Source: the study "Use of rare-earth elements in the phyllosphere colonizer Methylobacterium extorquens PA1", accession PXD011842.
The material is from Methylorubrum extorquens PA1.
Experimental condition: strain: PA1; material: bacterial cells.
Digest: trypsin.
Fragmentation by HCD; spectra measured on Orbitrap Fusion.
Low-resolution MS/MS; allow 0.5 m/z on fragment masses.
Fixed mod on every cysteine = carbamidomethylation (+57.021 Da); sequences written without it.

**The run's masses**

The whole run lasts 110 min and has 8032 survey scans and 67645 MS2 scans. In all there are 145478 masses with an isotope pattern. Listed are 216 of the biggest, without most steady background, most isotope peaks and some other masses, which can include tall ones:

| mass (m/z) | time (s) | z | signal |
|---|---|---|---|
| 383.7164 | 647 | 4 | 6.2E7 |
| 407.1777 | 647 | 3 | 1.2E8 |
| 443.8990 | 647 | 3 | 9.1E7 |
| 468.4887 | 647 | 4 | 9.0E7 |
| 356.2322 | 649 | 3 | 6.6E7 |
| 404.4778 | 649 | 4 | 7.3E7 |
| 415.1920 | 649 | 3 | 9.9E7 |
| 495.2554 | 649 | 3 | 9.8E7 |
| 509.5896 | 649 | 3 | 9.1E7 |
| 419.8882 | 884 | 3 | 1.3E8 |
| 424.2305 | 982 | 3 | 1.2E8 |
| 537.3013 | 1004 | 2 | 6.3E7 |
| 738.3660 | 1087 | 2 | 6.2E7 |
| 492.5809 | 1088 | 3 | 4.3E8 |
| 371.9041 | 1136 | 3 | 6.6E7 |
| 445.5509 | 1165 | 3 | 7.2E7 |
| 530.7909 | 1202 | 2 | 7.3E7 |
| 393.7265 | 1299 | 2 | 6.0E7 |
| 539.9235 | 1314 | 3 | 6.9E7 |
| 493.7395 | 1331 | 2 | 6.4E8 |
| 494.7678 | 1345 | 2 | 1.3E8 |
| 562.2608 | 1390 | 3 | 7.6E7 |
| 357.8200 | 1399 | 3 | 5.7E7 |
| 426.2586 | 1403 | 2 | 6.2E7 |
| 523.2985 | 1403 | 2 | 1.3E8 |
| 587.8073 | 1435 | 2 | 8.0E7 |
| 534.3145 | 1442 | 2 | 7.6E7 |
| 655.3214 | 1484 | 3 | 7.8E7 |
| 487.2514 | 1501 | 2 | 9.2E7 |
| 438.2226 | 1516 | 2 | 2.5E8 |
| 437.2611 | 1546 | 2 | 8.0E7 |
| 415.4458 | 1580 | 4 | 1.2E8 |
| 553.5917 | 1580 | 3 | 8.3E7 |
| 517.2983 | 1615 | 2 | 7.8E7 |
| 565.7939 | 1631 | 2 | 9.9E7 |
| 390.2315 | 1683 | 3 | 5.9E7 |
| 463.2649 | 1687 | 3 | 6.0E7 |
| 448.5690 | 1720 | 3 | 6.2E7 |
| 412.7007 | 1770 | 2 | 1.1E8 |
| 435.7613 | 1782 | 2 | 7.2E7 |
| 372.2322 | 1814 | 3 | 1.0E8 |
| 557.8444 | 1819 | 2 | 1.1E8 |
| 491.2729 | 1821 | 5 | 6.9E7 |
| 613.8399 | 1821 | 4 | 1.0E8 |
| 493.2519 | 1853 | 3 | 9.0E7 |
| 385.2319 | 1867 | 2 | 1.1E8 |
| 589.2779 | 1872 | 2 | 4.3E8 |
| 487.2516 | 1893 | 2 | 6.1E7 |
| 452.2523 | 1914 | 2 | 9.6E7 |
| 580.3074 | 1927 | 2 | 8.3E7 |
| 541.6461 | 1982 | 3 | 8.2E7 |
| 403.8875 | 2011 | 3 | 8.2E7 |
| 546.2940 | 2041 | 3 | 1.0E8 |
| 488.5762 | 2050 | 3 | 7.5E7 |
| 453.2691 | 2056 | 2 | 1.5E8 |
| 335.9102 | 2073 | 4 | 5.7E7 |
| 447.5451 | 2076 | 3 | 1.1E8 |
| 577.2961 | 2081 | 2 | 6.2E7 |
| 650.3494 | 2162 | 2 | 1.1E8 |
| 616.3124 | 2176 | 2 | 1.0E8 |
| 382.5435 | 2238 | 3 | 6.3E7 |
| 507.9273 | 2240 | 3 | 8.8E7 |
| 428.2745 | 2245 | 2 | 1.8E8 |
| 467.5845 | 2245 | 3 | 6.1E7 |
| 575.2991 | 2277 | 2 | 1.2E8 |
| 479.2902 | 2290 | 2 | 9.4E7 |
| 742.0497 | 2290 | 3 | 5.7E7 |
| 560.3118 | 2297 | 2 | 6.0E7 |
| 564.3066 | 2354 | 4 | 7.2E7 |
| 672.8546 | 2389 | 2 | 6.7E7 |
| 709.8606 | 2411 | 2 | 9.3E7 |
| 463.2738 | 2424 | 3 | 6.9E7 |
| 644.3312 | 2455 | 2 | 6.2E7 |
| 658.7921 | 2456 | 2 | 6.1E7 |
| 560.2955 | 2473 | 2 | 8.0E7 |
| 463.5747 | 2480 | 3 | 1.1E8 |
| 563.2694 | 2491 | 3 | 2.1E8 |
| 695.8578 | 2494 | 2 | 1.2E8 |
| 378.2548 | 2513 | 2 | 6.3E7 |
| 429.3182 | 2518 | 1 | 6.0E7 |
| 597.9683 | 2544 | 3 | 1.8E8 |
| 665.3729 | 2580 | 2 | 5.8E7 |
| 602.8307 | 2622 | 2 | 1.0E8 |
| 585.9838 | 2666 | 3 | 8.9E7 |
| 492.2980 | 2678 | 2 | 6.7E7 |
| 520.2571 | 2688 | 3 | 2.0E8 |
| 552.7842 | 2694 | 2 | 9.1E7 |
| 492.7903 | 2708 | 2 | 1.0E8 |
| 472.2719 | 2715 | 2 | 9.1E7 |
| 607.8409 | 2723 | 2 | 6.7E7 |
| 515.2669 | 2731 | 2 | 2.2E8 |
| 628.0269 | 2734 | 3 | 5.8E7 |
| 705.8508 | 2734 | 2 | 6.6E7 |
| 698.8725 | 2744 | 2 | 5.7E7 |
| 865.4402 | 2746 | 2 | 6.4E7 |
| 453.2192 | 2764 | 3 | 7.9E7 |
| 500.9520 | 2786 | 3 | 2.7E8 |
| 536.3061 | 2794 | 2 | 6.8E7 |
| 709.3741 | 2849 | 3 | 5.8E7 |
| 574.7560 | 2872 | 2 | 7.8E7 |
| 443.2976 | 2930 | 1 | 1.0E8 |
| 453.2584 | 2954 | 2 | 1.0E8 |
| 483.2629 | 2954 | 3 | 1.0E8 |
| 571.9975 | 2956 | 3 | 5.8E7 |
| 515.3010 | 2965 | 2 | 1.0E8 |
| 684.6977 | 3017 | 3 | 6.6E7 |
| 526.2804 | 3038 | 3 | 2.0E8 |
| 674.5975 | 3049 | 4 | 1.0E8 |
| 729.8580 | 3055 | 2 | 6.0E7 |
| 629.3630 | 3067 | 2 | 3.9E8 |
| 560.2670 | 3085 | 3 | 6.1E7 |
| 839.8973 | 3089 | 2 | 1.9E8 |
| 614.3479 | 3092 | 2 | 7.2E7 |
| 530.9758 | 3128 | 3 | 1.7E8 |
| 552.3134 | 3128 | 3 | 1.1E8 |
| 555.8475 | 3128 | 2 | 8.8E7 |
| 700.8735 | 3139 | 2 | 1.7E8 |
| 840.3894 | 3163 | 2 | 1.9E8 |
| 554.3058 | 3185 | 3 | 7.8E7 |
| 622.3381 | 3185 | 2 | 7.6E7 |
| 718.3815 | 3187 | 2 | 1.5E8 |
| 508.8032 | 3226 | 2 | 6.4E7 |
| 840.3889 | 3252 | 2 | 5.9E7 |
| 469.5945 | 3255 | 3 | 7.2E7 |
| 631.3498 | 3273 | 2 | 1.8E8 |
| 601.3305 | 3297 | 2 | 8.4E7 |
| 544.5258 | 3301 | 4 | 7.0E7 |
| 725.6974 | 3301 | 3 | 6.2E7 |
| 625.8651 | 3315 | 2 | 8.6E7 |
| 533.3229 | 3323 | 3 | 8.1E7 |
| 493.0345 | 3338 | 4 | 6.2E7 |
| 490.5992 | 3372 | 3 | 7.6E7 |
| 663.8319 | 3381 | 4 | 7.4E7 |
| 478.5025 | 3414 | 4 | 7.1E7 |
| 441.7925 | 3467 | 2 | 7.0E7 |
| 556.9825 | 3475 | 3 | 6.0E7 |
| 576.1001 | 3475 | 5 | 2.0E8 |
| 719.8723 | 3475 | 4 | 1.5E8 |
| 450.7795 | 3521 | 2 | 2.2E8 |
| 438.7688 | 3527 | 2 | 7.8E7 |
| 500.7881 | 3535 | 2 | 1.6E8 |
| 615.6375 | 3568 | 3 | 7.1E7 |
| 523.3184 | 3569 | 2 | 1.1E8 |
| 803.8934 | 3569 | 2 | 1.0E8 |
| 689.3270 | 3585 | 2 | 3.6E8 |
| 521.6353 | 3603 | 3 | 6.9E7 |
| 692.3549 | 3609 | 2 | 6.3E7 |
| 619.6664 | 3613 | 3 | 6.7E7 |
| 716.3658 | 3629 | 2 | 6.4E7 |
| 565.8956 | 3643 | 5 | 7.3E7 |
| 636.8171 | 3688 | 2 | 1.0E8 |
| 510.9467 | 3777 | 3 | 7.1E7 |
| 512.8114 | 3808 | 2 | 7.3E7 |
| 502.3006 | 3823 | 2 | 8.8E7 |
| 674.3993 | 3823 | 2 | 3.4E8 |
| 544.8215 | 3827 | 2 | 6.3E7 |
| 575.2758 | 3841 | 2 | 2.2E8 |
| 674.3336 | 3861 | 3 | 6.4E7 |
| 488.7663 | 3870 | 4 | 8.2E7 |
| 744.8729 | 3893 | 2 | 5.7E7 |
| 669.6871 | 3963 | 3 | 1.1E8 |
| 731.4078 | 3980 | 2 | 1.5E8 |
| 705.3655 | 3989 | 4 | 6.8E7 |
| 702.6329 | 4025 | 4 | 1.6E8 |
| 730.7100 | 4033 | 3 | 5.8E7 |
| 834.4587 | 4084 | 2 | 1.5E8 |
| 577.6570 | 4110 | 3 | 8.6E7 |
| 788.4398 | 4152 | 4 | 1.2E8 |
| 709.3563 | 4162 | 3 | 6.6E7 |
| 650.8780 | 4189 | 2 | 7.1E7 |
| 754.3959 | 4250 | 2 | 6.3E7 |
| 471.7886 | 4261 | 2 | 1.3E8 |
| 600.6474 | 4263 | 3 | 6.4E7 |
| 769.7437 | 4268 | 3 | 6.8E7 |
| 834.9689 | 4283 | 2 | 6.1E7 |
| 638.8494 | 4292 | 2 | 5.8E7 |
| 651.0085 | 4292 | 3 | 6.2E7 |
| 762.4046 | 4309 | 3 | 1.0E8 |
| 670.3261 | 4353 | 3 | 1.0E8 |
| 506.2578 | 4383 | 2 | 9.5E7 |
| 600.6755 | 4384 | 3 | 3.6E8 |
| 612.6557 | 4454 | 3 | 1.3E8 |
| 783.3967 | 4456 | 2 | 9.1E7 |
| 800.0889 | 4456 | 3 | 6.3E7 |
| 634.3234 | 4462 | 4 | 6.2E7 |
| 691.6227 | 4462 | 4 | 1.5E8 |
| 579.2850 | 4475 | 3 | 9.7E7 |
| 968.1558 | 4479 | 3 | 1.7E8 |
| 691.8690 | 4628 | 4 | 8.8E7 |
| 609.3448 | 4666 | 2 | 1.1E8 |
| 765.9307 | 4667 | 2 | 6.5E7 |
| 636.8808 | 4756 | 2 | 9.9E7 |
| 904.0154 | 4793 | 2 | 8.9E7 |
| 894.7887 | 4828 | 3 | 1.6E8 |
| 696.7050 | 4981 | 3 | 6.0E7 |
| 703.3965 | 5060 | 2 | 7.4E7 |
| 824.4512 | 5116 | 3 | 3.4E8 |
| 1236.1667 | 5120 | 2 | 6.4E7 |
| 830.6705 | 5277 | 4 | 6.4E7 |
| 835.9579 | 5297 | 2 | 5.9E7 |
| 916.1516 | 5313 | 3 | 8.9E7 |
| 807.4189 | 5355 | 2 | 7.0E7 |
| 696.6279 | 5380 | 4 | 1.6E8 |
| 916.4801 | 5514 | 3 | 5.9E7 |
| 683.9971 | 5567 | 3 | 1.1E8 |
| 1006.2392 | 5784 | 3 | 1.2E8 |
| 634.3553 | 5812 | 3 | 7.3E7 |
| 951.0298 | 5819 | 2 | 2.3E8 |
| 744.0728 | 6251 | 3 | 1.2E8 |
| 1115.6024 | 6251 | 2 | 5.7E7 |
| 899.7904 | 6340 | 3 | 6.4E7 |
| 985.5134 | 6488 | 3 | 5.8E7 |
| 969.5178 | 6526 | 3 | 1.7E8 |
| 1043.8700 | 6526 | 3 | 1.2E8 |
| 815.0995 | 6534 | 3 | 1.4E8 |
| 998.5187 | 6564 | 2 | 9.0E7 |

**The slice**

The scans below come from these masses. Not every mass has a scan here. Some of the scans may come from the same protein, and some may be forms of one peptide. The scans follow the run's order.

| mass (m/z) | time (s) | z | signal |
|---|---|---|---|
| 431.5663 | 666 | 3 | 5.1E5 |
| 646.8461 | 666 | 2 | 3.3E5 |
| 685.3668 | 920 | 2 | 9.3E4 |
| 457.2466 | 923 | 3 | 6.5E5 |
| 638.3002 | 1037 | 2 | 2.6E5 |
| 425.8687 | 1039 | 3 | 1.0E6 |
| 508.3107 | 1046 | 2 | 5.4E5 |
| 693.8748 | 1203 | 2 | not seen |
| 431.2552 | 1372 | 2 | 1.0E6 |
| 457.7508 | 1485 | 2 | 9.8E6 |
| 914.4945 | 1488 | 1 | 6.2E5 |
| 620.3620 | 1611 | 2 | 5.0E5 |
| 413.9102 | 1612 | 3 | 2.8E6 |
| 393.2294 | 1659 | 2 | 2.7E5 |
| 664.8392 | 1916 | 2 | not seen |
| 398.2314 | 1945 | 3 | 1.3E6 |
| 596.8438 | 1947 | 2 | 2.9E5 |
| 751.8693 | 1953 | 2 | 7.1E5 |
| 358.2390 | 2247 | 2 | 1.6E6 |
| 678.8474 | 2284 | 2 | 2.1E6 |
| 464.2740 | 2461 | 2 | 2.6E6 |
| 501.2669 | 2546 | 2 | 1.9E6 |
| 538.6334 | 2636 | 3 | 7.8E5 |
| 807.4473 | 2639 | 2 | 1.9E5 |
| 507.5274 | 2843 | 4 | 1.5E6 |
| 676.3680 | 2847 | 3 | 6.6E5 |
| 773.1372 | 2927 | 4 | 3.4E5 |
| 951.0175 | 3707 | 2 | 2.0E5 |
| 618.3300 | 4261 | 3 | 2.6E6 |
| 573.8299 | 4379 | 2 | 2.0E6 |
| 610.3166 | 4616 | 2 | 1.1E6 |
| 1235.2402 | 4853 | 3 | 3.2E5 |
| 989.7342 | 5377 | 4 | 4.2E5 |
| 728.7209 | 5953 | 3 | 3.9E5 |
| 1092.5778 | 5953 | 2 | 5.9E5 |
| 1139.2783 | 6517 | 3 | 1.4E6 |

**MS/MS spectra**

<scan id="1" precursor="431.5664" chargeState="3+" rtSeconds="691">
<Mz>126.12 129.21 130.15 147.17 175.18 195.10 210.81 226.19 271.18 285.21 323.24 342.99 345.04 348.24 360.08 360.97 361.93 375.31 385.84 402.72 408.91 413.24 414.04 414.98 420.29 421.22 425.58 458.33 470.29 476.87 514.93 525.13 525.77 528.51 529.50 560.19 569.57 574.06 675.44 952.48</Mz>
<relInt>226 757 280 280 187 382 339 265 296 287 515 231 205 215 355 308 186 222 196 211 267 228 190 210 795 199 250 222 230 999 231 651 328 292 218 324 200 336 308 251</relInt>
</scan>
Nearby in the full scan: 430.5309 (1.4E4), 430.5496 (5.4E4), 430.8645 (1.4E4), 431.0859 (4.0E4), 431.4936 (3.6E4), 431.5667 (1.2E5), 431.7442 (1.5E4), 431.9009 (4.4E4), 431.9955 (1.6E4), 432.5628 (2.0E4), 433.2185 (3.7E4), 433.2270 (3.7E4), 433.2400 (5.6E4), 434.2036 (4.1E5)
Likeliest peptide: KPPPPTDAENVK (99%)
Fragment ions: 147.17 -> y1, 360.08 -> y3, 560.19 -> y5, 675.44 -> y6, 226.19 -> b2, 323.24 -> b3, 420.29 -> b4, 210.81 -> b4 2+, 402.72 -> b8 2+, 574.06 -> b11 2+, 129.21 -> y1-H2O, 952.48 -> y9-H2O, 458.33 -> b9-H2O 2+, 425.58 -> precursor-H2O 3+, 421.22 -> b4 isotope

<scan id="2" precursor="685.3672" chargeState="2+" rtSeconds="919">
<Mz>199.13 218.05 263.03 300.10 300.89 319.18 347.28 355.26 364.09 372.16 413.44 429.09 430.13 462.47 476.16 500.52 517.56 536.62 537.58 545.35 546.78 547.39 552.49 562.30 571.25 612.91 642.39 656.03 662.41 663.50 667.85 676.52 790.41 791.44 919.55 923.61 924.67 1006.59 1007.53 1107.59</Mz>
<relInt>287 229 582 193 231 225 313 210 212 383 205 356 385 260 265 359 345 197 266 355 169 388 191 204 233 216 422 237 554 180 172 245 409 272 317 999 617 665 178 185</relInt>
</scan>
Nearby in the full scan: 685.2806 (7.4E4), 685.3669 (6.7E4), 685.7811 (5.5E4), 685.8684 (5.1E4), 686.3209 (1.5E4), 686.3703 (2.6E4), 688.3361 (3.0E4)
Likeliest peptide: GCTQPAIAAKPGAK (99%)
Fragment ions: 372.16 -> y4, 500.52 -> y5, 571.25 -> y6, 642.39 -> y7, 923.61 -> y10, 462.47 -> y10 2+, 319.18 -> b3, 355.26 -> y4-NH3, 429.09 -> b4-H2O, 430.13 -> b4-NH3, 218.05 -> b2 or y2, 676.52 -> precursor-H2O 2+, 924.67 -> y10 isotope

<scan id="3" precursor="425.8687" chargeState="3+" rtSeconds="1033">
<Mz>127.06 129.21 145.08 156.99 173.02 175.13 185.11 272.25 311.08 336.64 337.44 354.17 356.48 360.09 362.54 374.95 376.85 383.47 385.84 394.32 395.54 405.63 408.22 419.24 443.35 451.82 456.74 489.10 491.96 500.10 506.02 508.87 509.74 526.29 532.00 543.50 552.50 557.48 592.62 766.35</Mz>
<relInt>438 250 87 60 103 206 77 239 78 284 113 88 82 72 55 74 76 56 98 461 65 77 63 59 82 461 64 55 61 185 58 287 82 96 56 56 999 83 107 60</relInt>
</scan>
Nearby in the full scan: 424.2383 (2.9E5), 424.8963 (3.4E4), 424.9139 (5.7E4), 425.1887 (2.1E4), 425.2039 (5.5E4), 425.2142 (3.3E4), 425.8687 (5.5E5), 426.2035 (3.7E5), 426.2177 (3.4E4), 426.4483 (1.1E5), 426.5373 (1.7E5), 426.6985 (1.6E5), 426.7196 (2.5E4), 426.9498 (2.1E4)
Likeliest peptide: GDSNDDEVLRR (99%)
Fragment ions: 175.13 -> y1, 272.25 -> y4 2+, 336.64 -> y5 2+, 394.32 -> y6 2+, 451.82 -> y7 2+, 508.87 -> y8 2+, 552.50 -> y9 2+, 173.02 -> b2, 489.10 -> b5, 526.29 -> y4-NH3, 145.08 -> a2

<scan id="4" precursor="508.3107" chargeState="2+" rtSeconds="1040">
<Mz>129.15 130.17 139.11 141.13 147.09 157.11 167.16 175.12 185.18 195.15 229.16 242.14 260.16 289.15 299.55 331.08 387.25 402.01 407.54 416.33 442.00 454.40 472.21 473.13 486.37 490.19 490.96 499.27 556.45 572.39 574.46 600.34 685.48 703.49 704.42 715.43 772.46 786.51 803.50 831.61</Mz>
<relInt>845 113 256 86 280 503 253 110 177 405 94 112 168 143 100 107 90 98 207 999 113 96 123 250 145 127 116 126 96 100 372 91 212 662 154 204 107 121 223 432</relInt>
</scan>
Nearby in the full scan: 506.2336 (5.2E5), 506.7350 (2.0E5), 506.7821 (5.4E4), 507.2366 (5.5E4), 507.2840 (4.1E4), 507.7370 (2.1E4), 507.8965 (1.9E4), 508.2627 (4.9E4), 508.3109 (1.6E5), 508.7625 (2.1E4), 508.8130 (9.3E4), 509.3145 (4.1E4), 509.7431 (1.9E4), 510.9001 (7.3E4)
Likeliest peptide: ALKETAAALK (99%)
Fragment ions: 147.09 -> y1, 260.16 -> y2, 574.46 -> y6, 703.49 -> y7, 831.61 -> y8, 416.33 -> y8 2+, 185.18 -> b2, 685.48 -> b7, 129.15 -> y1-H2O, 556.45 -> y6-H2O, 167.16 -> b2-H2O, 157.11 -> a2, 499.27 -> precursor-H2O 2+, 704.42 -> y7 isotope

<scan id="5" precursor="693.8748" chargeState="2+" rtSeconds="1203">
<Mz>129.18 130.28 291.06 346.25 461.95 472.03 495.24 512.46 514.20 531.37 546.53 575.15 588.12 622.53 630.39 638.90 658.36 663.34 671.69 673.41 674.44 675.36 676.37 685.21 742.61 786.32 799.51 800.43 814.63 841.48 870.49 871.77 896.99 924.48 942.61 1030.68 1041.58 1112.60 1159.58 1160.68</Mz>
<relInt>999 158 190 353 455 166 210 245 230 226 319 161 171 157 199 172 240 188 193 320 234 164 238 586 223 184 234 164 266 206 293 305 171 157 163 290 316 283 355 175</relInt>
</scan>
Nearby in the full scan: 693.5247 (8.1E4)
Likeliest peptide: KVECAGPVTVAQK (99%)
Fragment ions: 346.25 -> y3, 546.53 -> y5, 742.61 -> y7, 799.51 -> y8, 870.49 -> y9, 1030.68 -> y10, 1159.58 -> y11, 841.48 -> b8, 942.61 -> b9, 472.03 -> b9 2+, 1041.58 -> b10, 1112.60 -> b11, 129.18 -> y1-H2O, 924.48 -> b9-H2O, 685.21 -> precursor-H2O 2+, 1160.68 -> y11 isotope

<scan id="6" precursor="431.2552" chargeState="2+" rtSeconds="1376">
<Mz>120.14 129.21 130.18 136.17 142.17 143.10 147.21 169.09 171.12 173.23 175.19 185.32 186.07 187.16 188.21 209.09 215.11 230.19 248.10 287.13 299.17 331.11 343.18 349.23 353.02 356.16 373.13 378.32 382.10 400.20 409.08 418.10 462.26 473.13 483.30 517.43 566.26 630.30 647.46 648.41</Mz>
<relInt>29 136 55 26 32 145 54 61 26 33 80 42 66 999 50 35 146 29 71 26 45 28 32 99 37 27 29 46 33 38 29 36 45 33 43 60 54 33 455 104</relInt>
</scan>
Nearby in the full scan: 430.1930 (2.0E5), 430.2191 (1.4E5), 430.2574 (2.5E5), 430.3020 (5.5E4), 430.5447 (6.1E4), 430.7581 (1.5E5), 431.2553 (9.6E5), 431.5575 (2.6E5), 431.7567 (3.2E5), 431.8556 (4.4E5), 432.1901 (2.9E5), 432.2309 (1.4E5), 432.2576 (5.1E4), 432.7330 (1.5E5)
Likeliest peptide: TLGQITTK (99%)
Fragment ions: 147.21 -> y1, 248.10 -> y2, 349.23 -> y3, 462.26 -> y4, 647.46 -> y6, 215.11 -> b2, 400.20 -> b4, 129.21 -> y1-H2O, 230.19 -> y2-H2O, 630.30 -> y6-NH3, 382.10 -> b4-H2O, 187.16 -> a2, 648.41 -> y6 isotope

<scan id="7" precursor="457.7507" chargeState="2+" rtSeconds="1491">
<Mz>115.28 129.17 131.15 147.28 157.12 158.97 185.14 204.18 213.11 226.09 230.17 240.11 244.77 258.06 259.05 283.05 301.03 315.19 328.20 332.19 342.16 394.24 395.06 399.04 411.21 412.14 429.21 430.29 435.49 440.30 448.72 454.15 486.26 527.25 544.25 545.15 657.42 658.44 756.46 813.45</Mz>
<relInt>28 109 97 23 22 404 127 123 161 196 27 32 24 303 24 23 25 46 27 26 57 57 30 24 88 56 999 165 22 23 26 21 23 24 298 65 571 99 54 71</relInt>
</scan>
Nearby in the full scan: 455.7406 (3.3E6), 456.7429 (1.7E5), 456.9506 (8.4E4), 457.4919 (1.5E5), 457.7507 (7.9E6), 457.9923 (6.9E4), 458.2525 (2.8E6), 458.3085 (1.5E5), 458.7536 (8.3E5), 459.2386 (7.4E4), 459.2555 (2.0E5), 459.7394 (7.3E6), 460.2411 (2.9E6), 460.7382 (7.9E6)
Likeliest peptide: TGVLDPQGK (99%)
Fragment ions: 147.28 -> y1, 204.18 -> y2, 332.19 -> y3, 429.21 -> y4, 544.25 -> y5, 657.42 -> y6, 756.46 -> y7, 813.45 -> y8, 158.97 -> b2, 258.06 -> b3, 486.26 -> b5, 129.17 -> y1-H2O, 315.19 -> y3-NH3, 411.21 -> y4-H2O, 527.25 -> y5-NH3, 240.11 -> b3-H2O, 131.15 -> a2, 230.17 -> a3, 448.72 -> precursor-H2O 2+, 430.29 -> y4 isotope, 545.15 -> y5 isotope, 658.44 -> y6 isotope

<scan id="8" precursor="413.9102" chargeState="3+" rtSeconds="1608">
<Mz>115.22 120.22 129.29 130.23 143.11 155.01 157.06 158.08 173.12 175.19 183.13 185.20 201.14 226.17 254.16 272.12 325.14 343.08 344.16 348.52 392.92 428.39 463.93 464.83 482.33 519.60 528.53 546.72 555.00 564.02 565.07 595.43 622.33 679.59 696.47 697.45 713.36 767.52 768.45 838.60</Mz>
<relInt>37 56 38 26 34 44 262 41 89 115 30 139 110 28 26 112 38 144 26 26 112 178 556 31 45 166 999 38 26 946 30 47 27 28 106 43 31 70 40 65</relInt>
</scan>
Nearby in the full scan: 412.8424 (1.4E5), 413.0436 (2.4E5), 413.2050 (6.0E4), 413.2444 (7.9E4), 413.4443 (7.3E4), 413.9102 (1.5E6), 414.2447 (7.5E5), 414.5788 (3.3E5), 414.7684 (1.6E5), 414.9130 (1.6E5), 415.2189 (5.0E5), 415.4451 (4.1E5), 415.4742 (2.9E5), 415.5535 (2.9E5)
Likeliest peptide: LAEAAATLRPAR (99%)
Fragment ions: 175.19 -> y1, 343.08 -> y3, 713.36 -> y6, 392.92 -> y7 2+, 463.93 -> y9 2+, 528.53 -> y10 2+, 564.02 -> y11 2+, 185.20 -> b2, 482.33 -> y4-NH3, 595.43 -> y5-NH3, 696.47 -> y6-NH3, 767.52 -> y7-NH3, 519.60 -> y10-H2O 2+, 157.06 -> y1-H2O or a2, 428.39 -> y8 2+ or a5, 697.45 -> y6-NH3 isotope, 768.45 -> y7-NH3 isotope

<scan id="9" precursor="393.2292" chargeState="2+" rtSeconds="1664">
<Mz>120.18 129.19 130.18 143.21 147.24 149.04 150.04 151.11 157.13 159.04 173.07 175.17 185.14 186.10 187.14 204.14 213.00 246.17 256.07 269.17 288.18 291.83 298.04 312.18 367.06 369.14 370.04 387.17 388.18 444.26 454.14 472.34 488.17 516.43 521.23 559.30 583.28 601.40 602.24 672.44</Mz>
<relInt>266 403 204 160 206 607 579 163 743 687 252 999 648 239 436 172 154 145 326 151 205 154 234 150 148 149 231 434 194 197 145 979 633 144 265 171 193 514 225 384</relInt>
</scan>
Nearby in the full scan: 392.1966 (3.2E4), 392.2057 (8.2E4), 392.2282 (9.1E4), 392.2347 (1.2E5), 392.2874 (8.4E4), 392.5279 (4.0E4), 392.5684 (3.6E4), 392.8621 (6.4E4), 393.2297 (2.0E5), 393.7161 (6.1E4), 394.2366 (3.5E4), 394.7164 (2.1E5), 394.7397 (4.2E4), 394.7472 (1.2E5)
Likeliest peptide: IAITPDR (90%)
Fragment ions: 175.17 -> y1, 387.17 -> y3, 488.17 -> y4, 601.40 -> y5, 672.44 -> y6, 185.14 -> b2, 298.04 -> b3, 369.14 -> y3-H2O, 157.13 -> a2 or y1-H2O, 583.28 -> y5-H2O or a6, 602.24 -> y5 isotope

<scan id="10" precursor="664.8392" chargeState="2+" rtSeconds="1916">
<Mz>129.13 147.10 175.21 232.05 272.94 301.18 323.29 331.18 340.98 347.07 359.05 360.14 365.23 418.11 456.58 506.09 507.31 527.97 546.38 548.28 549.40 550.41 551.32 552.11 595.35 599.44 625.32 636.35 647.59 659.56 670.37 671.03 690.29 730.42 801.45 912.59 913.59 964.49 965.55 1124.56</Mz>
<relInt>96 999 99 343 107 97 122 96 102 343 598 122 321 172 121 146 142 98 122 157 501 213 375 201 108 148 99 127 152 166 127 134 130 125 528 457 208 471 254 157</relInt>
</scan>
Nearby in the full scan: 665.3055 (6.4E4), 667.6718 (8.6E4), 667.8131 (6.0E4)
Likeliest peptide: NLHYAALQAN[Deamidated]GR (95%)
Fragment ions: 175.21 -> y1, 232.05 -> y2, 347.07 -> y3, 418.11 -> y4, 546.38 -> y5, 659.56 -> y6, 730.42 -> y7, 801.45 -> y8, 964.49 -> y9, 551.32 -> y10 2+, 365.23 -> b3, 599.44 -> b5, 670.37 -> b6, 549.40 -> b10 2+

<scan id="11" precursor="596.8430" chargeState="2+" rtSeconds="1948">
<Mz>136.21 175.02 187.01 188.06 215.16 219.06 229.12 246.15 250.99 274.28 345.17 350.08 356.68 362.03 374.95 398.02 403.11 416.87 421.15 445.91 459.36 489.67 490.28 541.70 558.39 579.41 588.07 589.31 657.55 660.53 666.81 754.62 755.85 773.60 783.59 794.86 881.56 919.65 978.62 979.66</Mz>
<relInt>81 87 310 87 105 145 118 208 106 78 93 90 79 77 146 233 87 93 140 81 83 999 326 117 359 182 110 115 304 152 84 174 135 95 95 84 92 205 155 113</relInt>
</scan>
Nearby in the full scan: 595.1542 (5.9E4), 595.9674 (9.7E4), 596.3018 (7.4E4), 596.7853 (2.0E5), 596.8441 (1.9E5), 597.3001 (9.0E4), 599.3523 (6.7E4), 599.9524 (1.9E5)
Likeliest peptide: TLPSHVVGGIGR (99%)
Fragment ions: 175.02 -> y1, 345.17 -> y3, 459.36 -> y5, 558.39 -> y6, 657.55 -> y7, 398.02 -> y8 2+, 881.56 -> y9, 978.62 -> y10, 489.67 -> y10 2+, 215.16 -> b2, 773.60 -> b8-H2O, 187.01 -> a2, 588.07 -> precursor-H2O 2+, 979.66 -> y10 isotope

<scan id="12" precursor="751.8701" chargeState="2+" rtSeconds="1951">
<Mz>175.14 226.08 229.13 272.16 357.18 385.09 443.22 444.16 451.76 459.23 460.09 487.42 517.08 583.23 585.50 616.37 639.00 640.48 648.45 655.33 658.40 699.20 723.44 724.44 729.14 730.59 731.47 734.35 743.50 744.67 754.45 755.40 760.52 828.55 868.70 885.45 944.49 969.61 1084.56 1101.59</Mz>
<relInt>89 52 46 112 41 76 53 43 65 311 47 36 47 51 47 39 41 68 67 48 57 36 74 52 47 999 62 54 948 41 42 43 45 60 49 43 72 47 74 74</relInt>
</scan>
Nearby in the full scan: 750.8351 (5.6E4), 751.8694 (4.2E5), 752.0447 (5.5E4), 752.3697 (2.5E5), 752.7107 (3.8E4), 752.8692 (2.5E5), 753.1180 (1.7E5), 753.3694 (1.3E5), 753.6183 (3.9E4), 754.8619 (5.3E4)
Likeliest peptide: not identified

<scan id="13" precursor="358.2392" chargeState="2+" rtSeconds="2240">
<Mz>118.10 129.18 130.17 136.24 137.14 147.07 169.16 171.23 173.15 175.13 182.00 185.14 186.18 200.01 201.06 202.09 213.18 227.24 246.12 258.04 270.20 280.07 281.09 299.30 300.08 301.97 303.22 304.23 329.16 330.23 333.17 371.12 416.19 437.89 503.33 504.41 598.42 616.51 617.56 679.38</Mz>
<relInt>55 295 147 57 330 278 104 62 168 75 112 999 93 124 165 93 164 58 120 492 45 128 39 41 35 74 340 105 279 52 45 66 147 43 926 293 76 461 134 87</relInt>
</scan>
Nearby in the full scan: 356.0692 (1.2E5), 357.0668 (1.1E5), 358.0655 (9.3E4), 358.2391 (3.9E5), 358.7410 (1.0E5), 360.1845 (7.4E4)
Likeliest peptide: VLSLGVK (99%)
Fragment ions: 147.07 -> y1, 246.12 -> y2, 303.22 -> y3, 416.19 -> y4, 503.33 -> y5, 616.51 -> y6, 213.18 -> b2, 129.18 -> y1-H2O, 598.42 -> y6-H2O, 185.14 -> a2, 504.41 -> y5 isotope, 617.56 -> y6 isotope

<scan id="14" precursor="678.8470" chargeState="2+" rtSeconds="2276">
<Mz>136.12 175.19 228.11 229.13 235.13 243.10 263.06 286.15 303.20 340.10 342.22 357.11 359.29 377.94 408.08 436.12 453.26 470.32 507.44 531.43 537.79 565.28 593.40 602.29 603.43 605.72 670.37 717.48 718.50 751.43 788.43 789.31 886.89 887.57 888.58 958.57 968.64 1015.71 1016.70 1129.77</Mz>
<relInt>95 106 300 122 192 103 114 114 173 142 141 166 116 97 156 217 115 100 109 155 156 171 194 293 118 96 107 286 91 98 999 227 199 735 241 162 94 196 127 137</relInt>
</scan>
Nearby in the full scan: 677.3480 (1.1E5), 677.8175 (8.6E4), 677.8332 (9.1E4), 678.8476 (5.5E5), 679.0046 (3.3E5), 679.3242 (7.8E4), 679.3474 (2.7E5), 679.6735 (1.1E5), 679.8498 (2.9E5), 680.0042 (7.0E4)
Likeliest peptide: LNNGAVADAGDIAR (99%)
Fragment ions: 175.19 -> y1, 359.29 -> y3, 531.43 -> y5, 602.29 -> y6, 717.48 -> y7, 788.43 -> y8, 887.57 -> y9, 958.57 -> y10, 1015.71 -> y11, 1129.77 -> y12, 565.28 -> y12 2+, 228.11 -> b2, 342.22 -> b3, 470.32 -> b5, 453.26 -> b5-NH3, 603.43 -> y6 isotope, 718.50 -> y7 isotope, 789.31 -> y8 isotope, 888.58 -> y9 isotope, 1016.70 -> y11 isotope

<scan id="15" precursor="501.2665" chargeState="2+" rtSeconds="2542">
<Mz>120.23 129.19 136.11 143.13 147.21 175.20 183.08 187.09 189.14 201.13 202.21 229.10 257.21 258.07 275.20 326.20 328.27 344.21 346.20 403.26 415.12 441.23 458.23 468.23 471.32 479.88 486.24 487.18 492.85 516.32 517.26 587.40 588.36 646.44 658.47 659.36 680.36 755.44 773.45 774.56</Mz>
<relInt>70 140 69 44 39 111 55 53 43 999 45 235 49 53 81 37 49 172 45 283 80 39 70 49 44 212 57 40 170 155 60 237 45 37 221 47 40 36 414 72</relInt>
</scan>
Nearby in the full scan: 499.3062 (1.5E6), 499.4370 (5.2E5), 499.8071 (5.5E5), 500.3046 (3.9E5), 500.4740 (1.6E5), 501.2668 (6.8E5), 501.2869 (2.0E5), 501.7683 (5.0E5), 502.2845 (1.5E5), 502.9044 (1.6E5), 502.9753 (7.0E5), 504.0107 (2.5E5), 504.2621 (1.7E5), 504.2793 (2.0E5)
Likeliest peptide: DLDAAIGAGAK (99%)
Fragment ions: 147.21 -> y1, 275.20 -> y3, 346.20 -> y4, 403.26 -> y5, 516.32 -> y6, 587.40 -> y7, 658.47 -> y8, 773.45 -> y9, 229.10 -> b2, 344.21 -> b3, 415.12 -> b4, 486.24 -> b5, 129.19 -> y1-H2O, 257.21 -> y3-H2O, 258.07 -> y3-NH3, 328.27 -> y4-H2O, 755.44 -> y9-H2O, 326.20 -> b3-H2O, 468.23 -> b5-H2O, 201.13 -> a2, 458.23 -> a5, 517.26 -> y6 isotope, 588.36 -> y7 isotope, 659.36 -> y8 isotope, 774.56 -> y9 isotope

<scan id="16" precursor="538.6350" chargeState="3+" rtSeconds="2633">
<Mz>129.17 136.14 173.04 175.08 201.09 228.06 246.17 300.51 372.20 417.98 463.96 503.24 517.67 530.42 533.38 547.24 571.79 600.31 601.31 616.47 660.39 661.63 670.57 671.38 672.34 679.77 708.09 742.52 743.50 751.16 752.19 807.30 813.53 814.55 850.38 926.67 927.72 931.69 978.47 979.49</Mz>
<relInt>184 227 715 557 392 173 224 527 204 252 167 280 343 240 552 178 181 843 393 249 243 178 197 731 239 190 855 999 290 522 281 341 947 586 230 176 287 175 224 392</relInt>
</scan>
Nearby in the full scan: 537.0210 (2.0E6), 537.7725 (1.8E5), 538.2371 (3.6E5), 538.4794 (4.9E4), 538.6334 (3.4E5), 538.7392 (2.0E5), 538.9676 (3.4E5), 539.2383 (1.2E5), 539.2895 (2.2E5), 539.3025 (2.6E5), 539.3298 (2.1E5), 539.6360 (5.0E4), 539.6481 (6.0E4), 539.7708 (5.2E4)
Likeliest peptide: LSGTLDTLAAAPAEKR (99%)
Fragment ions: 175.08 -> y1, 503.24 -> y4, 600.31 -> y5, 671.38 -> y6, 742.52 -> y7, 372.20 -> y7 2+, 813.53 -> y8, 463.96 -> y9 2+, 571.79 -> y11 2+, 751.16 -> y15 2+, 201.09 -> b2, 547.24 -> b12-H2O 2+, 173.04 -> a2, 601.31 -> y5 isotope, 672.34 -> y6 isotope, 743.50 -> y7 isotope, 814.55 -> y8 isotope

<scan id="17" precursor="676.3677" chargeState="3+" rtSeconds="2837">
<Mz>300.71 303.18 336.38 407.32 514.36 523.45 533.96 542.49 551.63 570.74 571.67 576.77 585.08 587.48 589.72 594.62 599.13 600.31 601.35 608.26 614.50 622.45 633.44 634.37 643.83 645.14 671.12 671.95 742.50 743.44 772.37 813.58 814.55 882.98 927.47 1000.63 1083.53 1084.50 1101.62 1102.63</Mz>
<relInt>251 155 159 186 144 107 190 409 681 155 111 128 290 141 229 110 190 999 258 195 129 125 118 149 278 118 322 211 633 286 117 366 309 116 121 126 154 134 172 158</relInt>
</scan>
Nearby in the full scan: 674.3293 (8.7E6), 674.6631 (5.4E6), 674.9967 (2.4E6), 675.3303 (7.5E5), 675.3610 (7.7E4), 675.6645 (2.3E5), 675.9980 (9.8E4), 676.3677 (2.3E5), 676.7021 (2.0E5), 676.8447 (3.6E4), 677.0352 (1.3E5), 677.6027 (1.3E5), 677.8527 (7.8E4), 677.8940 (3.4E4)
Relative to scan 16, the neutral mass is about 413.20 Da heavier. Recurring here: that scan's y5, y7 and y8.
Likeliest peptide: AADRLSGTLDTLAAAPAEKR (99%)
Fragment ions: 303.18 -> y2, 600.31 -> y5, 300.71 -> y5 2+, 742.50 -> y7, 813.58 -> y8, 407.32 -> y8 2+, 514.36 -> y10 2+, 772.37 -> b8, 1000.63 -> b10, 1101.62 -> b11, 551.63 -> b11 2+, 608.26 -> b12 2+, 643.83 -> b13 2+, 927.47 -> b19 2+, 1083.53 -> b11-H2O, 542.49 -> b11-H2O 2+, 634.37 -> b13-H2O 2+, 336.38 -> b7 2+ or y6 2+, 671.12 -> y6 or b7, 601.35 -> y5 isotope, 743.44 -> y7 isotope, 1084.50 -> b11-H2O isotope

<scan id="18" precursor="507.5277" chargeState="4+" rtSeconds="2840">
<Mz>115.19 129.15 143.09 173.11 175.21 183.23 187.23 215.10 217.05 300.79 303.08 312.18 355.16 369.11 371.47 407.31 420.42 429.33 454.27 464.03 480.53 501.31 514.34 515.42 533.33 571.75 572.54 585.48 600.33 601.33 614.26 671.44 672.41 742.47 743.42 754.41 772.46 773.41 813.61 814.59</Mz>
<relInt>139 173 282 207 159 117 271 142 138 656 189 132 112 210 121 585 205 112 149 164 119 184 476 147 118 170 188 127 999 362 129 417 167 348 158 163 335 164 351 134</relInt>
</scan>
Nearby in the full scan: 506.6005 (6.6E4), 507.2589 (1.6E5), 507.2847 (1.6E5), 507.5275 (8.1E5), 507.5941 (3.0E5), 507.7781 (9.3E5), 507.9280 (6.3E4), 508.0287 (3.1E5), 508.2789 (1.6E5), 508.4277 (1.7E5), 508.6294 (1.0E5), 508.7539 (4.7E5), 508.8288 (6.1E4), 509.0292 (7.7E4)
The same neutral mass as scan 17, in a different charge state and at about the same time. Shared peaks include scan 17's b8, y5, y5 2+, y7, y8, y8 2+ and y10 2+.
Likeliest peptide: AADRLSGTLDTLAAAPAEKR (99%)
Fragment ions: 175.21 -> y1, 600.33 -> y5, 300.79 -> y5 2+, 742.47 -> y7, 813.61 -> y8, 407.31 -> y8 2+, 464.03 -> y9 2+, 514.34 -> y10 2+, 571.75 -> y11 2+, 143.09 -> b2, 614.26 -> b6, 772.46 -> b8, 115.19 -> a2, 671.44 -> y6 or b7, 601.33 -> y5 isotope, 743.42 -> y7 isotope, 773.41 -> b8 isotope, 814.59 -> y8 isotope

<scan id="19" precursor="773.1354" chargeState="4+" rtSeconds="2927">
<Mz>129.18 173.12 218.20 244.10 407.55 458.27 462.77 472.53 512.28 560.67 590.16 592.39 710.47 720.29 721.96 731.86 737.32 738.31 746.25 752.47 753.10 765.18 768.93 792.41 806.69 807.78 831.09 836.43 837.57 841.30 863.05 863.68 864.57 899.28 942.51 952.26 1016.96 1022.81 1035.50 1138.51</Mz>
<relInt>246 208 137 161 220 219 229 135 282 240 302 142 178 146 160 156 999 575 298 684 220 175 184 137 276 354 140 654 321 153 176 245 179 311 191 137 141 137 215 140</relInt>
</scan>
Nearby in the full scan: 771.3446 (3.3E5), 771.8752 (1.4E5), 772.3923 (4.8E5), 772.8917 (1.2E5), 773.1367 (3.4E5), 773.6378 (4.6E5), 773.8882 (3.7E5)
Likeliest peptide: KVECAGPVTVAQKDQIATGDNAVFDQEAK (90%)
Fragment ions: 218.20 -> y2, 590.16 -> y5, 737.32 -> y6, 836.43 -> y7, 841.30 -> b8, 942.51 -> b9, 806.69 -> b15 2+, 863.05 -> b16 2+, 1035.50 -> b20 2+, 752.47 -> b22 3+, 129.18 -> y1-H2O, 458.27 -> y4-NH3, 720.29 -> y6-NH3, 768.93 -> precursor-H2O 4+, 738.31 -> y6 isotope, 837.57 -> y7 isotope

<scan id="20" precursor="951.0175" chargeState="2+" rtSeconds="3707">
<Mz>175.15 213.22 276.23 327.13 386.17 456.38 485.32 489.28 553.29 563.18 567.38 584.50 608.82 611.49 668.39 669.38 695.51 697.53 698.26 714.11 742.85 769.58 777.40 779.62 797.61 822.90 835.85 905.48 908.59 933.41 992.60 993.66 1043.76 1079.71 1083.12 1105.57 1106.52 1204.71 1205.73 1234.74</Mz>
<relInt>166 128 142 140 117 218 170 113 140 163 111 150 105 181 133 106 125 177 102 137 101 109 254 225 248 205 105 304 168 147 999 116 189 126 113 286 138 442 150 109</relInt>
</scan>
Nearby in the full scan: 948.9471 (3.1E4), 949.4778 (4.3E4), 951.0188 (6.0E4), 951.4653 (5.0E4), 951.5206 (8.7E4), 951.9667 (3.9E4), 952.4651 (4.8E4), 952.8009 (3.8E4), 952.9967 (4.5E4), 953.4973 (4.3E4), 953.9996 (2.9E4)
Likeliest peptide: IVLTGNVVLSQCQNVTR (99%)
Fragment ions: 175.15 -> y1, 276.23 -> y2, 489.28 -> y4, 777.40 -> y6, 905.48 -> y7, 992.60 -> y8, 1105.57 -> y9, 553.29 -> y9 2+, 1204.71 -> y10, 213.22 -> b2, 697.53 -> b7, 456.38 -> a5, 779.62 -> y14-H2O 2+ or b8-NH3, 993.66 -> y8 isotope, 1106.52 -> y9 isotope, 1205.73 -> y10 isotope

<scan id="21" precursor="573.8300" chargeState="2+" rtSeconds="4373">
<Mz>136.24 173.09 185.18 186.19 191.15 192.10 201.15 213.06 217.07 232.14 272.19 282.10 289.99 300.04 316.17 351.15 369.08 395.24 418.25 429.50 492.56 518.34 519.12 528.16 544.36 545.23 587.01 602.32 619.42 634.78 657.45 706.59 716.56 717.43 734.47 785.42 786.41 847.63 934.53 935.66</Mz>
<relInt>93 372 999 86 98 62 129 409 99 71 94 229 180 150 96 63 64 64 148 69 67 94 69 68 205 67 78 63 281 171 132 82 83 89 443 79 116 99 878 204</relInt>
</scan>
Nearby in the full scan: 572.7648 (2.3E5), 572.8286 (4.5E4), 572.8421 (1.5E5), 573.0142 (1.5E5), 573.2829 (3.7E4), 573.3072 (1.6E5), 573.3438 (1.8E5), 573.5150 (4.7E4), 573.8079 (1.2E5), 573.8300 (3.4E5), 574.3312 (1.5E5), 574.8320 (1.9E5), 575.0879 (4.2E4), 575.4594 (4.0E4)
Likeliest peptide: VISIDTFVPR (99%)
Fragment ions: 518.34 -> y4, 619.42 -> y5, 734.47 -> y6, 847.63 -> y7, 934.53 -> y8, 213.06 -> b2, 602.32 -> y5-NH3, 717.43 -> y6-NH3, 282.10 -> b3-H2O, 395.24 -> b4-H2O, 185.18 -> a2, 272.19 -> y2 or a3, 935.66 -> y8 isotope

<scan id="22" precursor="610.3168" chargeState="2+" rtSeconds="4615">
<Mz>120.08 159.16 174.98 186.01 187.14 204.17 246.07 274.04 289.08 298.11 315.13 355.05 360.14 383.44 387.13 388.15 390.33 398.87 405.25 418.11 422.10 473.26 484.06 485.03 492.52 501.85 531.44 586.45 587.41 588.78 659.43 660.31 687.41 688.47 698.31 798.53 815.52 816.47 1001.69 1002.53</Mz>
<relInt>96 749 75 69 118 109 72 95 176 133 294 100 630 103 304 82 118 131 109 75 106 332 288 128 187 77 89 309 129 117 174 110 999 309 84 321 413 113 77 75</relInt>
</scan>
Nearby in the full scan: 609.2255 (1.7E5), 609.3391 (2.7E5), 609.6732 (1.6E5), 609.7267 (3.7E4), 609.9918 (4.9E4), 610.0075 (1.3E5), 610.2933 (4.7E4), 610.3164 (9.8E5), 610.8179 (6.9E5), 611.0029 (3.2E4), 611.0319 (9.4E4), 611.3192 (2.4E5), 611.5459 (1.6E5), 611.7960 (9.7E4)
Likeliest peptide: MSWQTLLAGGR (99%)
Fragment ions: 174.98 -> y1, 289.08 -> y3, 360.14 -> y4, 473.26 -> y5, 586.45 -> y6, 687.41 -> y7, 815.52 -> y8, 1001.69 -> y9, 405.25 -> b3, 387.13 -> b3-H2O, 159.16 -> W immonium, 388.15 -> b3-H2O isotope, 587.41 -> y6 isotope, 688.47 -> y7 isotope, 816.47 -> y8 isotope

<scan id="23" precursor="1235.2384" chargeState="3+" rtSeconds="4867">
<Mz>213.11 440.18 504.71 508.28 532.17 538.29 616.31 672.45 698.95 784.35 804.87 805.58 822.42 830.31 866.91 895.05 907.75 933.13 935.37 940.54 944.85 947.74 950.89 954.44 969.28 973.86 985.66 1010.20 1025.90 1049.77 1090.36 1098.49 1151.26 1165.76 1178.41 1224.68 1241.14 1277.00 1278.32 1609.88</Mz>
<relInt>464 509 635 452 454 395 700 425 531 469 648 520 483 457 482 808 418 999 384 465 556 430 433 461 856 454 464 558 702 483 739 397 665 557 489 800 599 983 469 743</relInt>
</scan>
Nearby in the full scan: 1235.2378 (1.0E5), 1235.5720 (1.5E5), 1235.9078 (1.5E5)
Likeliest peptide: unassigned

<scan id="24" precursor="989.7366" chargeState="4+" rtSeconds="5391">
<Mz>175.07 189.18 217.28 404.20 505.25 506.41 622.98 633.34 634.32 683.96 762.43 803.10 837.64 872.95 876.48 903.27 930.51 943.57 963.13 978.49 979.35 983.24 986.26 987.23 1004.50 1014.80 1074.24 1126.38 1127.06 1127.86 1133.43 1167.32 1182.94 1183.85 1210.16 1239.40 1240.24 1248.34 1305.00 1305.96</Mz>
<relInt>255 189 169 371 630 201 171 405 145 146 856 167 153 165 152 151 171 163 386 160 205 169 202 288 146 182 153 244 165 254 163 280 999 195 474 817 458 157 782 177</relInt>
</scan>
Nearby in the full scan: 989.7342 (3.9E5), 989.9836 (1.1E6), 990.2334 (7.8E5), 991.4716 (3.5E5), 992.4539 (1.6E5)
Likeliest peptide: SEIETVYRPDGGPFFDRNGLLLMSQEELEQTTQR (90%)
Fragment ions: 175.07 -> y1, 404.20 -> y3, 505.25 -> y4, 633.34 -> y5, 762.43 -> y6, 1004.50 -> y8, 1133.43 -> y9, 978.49 -> b8, 1126.38 -> b20 2+, 1182.94 -> b21 2+, 1239.40 -> b22 2+, 1305.00 -> b23 2+, 189.18 -> a2, 506.41 -> y4 isotope, 634.32 -> y5 isotope

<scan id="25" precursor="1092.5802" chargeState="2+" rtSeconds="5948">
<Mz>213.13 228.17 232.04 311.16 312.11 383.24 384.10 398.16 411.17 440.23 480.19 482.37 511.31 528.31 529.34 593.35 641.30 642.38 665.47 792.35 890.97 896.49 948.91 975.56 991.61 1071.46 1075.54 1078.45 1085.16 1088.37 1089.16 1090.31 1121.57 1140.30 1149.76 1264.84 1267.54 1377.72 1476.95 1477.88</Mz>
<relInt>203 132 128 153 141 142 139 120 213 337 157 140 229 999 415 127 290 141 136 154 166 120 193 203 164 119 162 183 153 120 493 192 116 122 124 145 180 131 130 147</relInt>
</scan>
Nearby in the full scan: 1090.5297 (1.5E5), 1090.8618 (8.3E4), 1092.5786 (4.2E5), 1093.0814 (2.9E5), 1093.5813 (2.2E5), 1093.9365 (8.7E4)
Likeliest peptide: LNAPDVVVLDASWYLPAQGR (90%)
Fragment ions: 232.04 -> y2, 528.31 -> y5, 641.30 -> y6, 228.17 -> b2, 511.31 -> b5, 593.35 -> b6-NH3, 529.34 -> y5 isotope, 642.38 -> y6 isotope

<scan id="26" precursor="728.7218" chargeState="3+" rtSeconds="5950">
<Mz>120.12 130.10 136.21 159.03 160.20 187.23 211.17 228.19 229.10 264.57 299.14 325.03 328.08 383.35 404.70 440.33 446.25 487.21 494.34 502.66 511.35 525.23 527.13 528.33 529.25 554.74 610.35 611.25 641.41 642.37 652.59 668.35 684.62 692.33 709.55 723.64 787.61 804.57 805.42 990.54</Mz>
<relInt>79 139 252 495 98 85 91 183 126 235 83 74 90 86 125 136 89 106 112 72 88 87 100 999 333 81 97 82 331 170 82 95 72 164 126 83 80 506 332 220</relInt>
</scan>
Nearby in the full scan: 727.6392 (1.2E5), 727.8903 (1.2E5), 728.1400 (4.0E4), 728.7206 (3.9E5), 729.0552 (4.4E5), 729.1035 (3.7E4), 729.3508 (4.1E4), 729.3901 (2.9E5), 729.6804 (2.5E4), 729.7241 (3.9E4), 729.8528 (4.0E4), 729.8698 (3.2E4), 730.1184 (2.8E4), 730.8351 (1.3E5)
The same neutral mass as scan 25, in a different charge state and at about the same time. Recurring here: that scan's b2, y5 and y6.
Likeliest peptide: LNAPDVVVLDASWYLPAQGR (90%)
Fragment ions: 528.33 -> y5, 641.41 -> y6, 804.57 -> y7, 990.54 -> y8, 228.19 -> b2, 299.14 -> b3, 610.35 -> b6, 709.55 -> b7, 554.74 -> b11 2+, 211.17 -> b2-NH3, 494.34 -> b5-NH3, 692.33 -> b7-NH3, 511.35 -> b5 or y5-NH3, 136.21 -> Y immonium, 159.03 -> W immonium, 529.25 -> y5 isotope, 642.37 -> y6 isotope, 805.42 -> y7 isotope

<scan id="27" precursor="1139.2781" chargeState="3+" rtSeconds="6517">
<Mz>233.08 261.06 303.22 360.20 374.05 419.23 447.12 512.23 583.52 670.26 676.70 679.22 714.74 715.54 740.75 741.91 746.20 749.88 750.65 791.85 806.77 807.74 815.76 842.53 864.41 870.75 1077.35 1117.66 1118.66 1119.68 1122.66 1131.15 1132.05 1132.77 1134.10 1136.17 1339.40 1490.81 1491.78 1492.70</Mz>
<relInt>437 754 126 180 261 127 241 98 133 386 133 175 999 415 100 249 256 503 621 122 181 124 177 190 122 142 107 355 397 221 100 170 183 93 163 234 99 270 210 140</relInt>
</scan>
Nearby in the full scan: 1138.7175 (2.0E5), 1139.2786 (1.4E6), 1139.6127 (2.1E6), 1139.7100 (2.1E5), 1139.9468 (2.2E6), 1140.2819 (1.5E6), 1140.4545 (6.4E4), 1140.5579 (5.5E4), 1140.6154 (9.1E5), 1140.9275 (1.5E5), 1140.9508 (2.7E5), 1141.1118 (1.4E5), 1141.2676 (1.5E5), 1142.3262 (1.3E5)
Likeliest peptide: FIVSPGLTAPLTEAALTSGVPYLPGVATSADIMR (90%)
Fragment ions: 419.23 -> y3, 303.22 -> y5 2+, 864.41 -> y8, 1117.66 -> y11, 1490.81 -> y14, 746.20 -> y14 2+, 261.06 -> b2, 360.20 -> b3, 447.12 -> b4, 714.74 -> b7, 233.08 -> a2, 1491.78 -> y14 isotope

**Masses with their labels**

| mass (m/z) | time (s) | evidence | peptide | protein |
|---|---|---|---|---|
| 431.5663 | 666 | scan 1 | KPPPPTDAENVK | Hopanoid biosynthesis-associated RND transporter HpnN (A0A1S1P2Q0) |
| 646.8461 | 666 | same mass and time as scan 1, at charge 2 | KPPPPTDAENVK | Hopanoid biosynthesis-associated RND transporter HpnN (A0A1S1P2Q0) |
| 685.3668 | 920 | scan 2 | GCTQPAIAAKPGAK | Organic solvent tolerance protein OstA (A0AAX3WAX1) |
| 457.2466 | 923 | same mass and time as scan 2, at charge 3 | GCTQPAIAAKPGAK | Organic solvent tolerance protein OstA (A0AAX3WAX1) |
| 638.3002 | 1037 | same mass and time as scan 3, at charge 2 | GDSNDDEVLRR | Hopanoid biosynthesis-associated RND transporter HpnN (A0A1S1P2Q0) |
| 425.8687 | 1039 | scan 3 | GDSNDDEVLRR | Hopanoid biosynthesis-associated RND transporter HpnN (A0A1S1P2Q0) |
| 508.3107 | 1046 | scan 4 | ALKETAAALK | Hopanoid biosynthesis-associated RND transporter HpnN (A0A1S1P2Q0) |
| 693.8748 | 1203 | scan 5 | KVECAGPVTVAQK | Organic solvent tolerance protein OstA (A0AAX3WAX1) |
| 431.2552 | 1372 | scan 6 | TLGQITTK | tatB |
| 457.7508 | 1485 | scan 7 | TGVLDPQGK | purS |
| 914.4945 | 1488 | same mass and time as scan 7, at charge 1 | TGVLDPQGK | purS |
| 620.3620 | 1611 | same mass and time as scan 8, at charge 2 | LAEAAATLRPAR | 2-dehydro-3-deoxy-phosphogluconate aldolase (B7KYC0) |
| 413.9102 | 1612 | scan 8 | LAEAAATLRPAR | 2-dehydro-3-deoxy-phosphogluconate aldolase (B7KYC0) |
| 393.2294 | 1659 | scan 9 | IAITPDR | RsmB/NOP family class I SAM-dependent RNA methyltransferase (A0AAX3WGC5) |
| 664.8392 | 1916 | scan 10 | NLHYAALQAN[Deamidated]GR | 3-mercaptopyruvate sulfurtransferase (B7KPP4) |
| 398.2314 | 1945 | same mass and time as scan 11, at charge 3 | TLPSHVVGGIGR | RsmB/NOP family class I SAM-dependent RNA methyltransferase (A0AAX3WGC5) |
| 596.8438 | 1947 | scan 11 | TLPSHVVGGIGR | RsmB/NOP family class I SAM-dependent RNA methyltransferase (A0AAX3WGC5) |
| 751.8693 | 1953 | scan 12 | not assigned | - |
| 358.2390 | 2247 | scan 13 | VLSLGVK | Hopanoid biosynthesis-associated RND transporter HpnN (A0A1S1P2Q0) |
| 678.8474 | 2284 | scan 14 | LNNGAVADAGDIAR | 3-mercaptopyruvate sulfurtransferase (B7KPP4) |
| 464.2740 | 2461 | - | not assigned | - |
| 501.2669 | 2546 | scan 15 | DLDAAIGAGAK | 2-dehydro-3-deoxy-phosphogluconate aldolase (B7KYC0) |
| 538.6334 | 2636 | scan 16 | LSGTLDTLAAAPAEKR | Hopanoid biosynthesis-associated RND transporter HpnN (A0A1S1P2Q0) |
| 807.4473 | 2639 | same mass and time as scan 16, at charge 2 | LSGTLDTLAAAPAEKR | Hopanoid biosynthesis-associated RND transporter HpnN (A0A1S1P2Q0) |
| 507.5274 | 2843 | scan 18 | AADRLSGTLDTLAAAPAEKR | Hopanoid biosynthesis-associated RND transporter HpnN (A0A1S1P2Q0) |
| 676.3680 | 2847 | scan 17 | AADRLSGTLDTLAAAPAEKR | Hopanoid biosynthesis-associated RND transporter HpnN (A0A1S1P2Q0) |
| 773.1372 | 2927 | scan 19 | KVECAGPVTVAQKDQIATGDNAVFDQEAK | Organic solvent tolerance protein OstA (A0AAX3WAX1) |
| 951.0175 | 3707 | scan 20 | IVLTGNVVLSQCQNVTR | Organic solvent tolerance protein OstA (A0AAX3WAX1) |
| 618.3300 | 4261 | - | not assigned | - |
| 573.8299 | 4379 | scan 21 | VISIDTFVPR | Hopanoid biosynthesis-associated RND transporter HpnN (A0A1S1P2Q0) |
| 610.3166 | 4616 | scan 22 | MSWQTLLAGGR | Hopanoid biosynthesis-associated RND transporter HpnN (A0A1S1P2Q0) |
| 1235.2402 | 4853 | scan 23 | not assigned | - |
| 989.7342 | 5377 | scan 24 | SEIETVYRPDGGPFFDRNGLLLMSQEELEQTTQR | Hopanoid biosynthesis-associated RND transporter HpnN (A0A1S1P2Q0) |
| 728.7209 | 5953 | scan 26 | LNAPDVVVLDASWYLPAQGR | 3-mercaptopyruvate sulfurtransferase (B7KPP4) |
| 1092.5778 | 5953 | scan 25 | LNAPDVVVLDASWYLPAQGR | 3-mercaptopyruvate sulfurtransferase (B7KPP4) |
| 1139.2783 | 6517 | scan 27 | FIVSPGLTAPLTEAALTSGVPYLPGVATSADIMR | 2-dehydro-3-deoxy-phosphogluconate aldolase (B7KYC0) |

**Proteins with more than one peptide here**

- Scans 1, 3, 4, 13, 16, 17, 18, 21, 22 and 24: 9 peptides of Hopanoid biosynthesis-associated RND transporter HpnN (BK022_15480, A0A1S1P2Q0, Methylorubrum extorquens). These scans cover residues 97-130, 153-159, 193-203, 529-538, 563-584, 596-615 and 670-680 of its 882 residues.
- Scans 2, 5, 19 and 20: 4 peptides of Organic solvent tolerance protein OstA (KEC54_14165, A0AAX3WAX1, Methylorubrum extorquens). These scans cover residues 127-155, 157-173 and 215-228 of its 246 residues.
- Scans 8, 15 and 27: 3 peptides of 2-dehydro-3-deoxy-phosphogluconate aldolase (Mchl_2283, B7KYC0, Methylorubrum extorquens). These scans cover residues 74-118 and 195-206 of its 206 residues.
- Scans 9 and 11: 2 peptides of RsmB/NOP family class I SAM-dependent RNA methyltransferase (KEC54_03030, A0AAX3WGC5, Methylorubrum extorquens). These scans cover residues 405-411 and 427-438 of its 454 residues.
- Scans 10, 14, 25 and 26: 3 peptides of 3-mercaptopyruvate sulfurtransferase (Mchl_2791, B7KPP4, Methylorubrum extorquens). These scans cover residues 16-35, 149-162 and 201-212 of its 282 residues.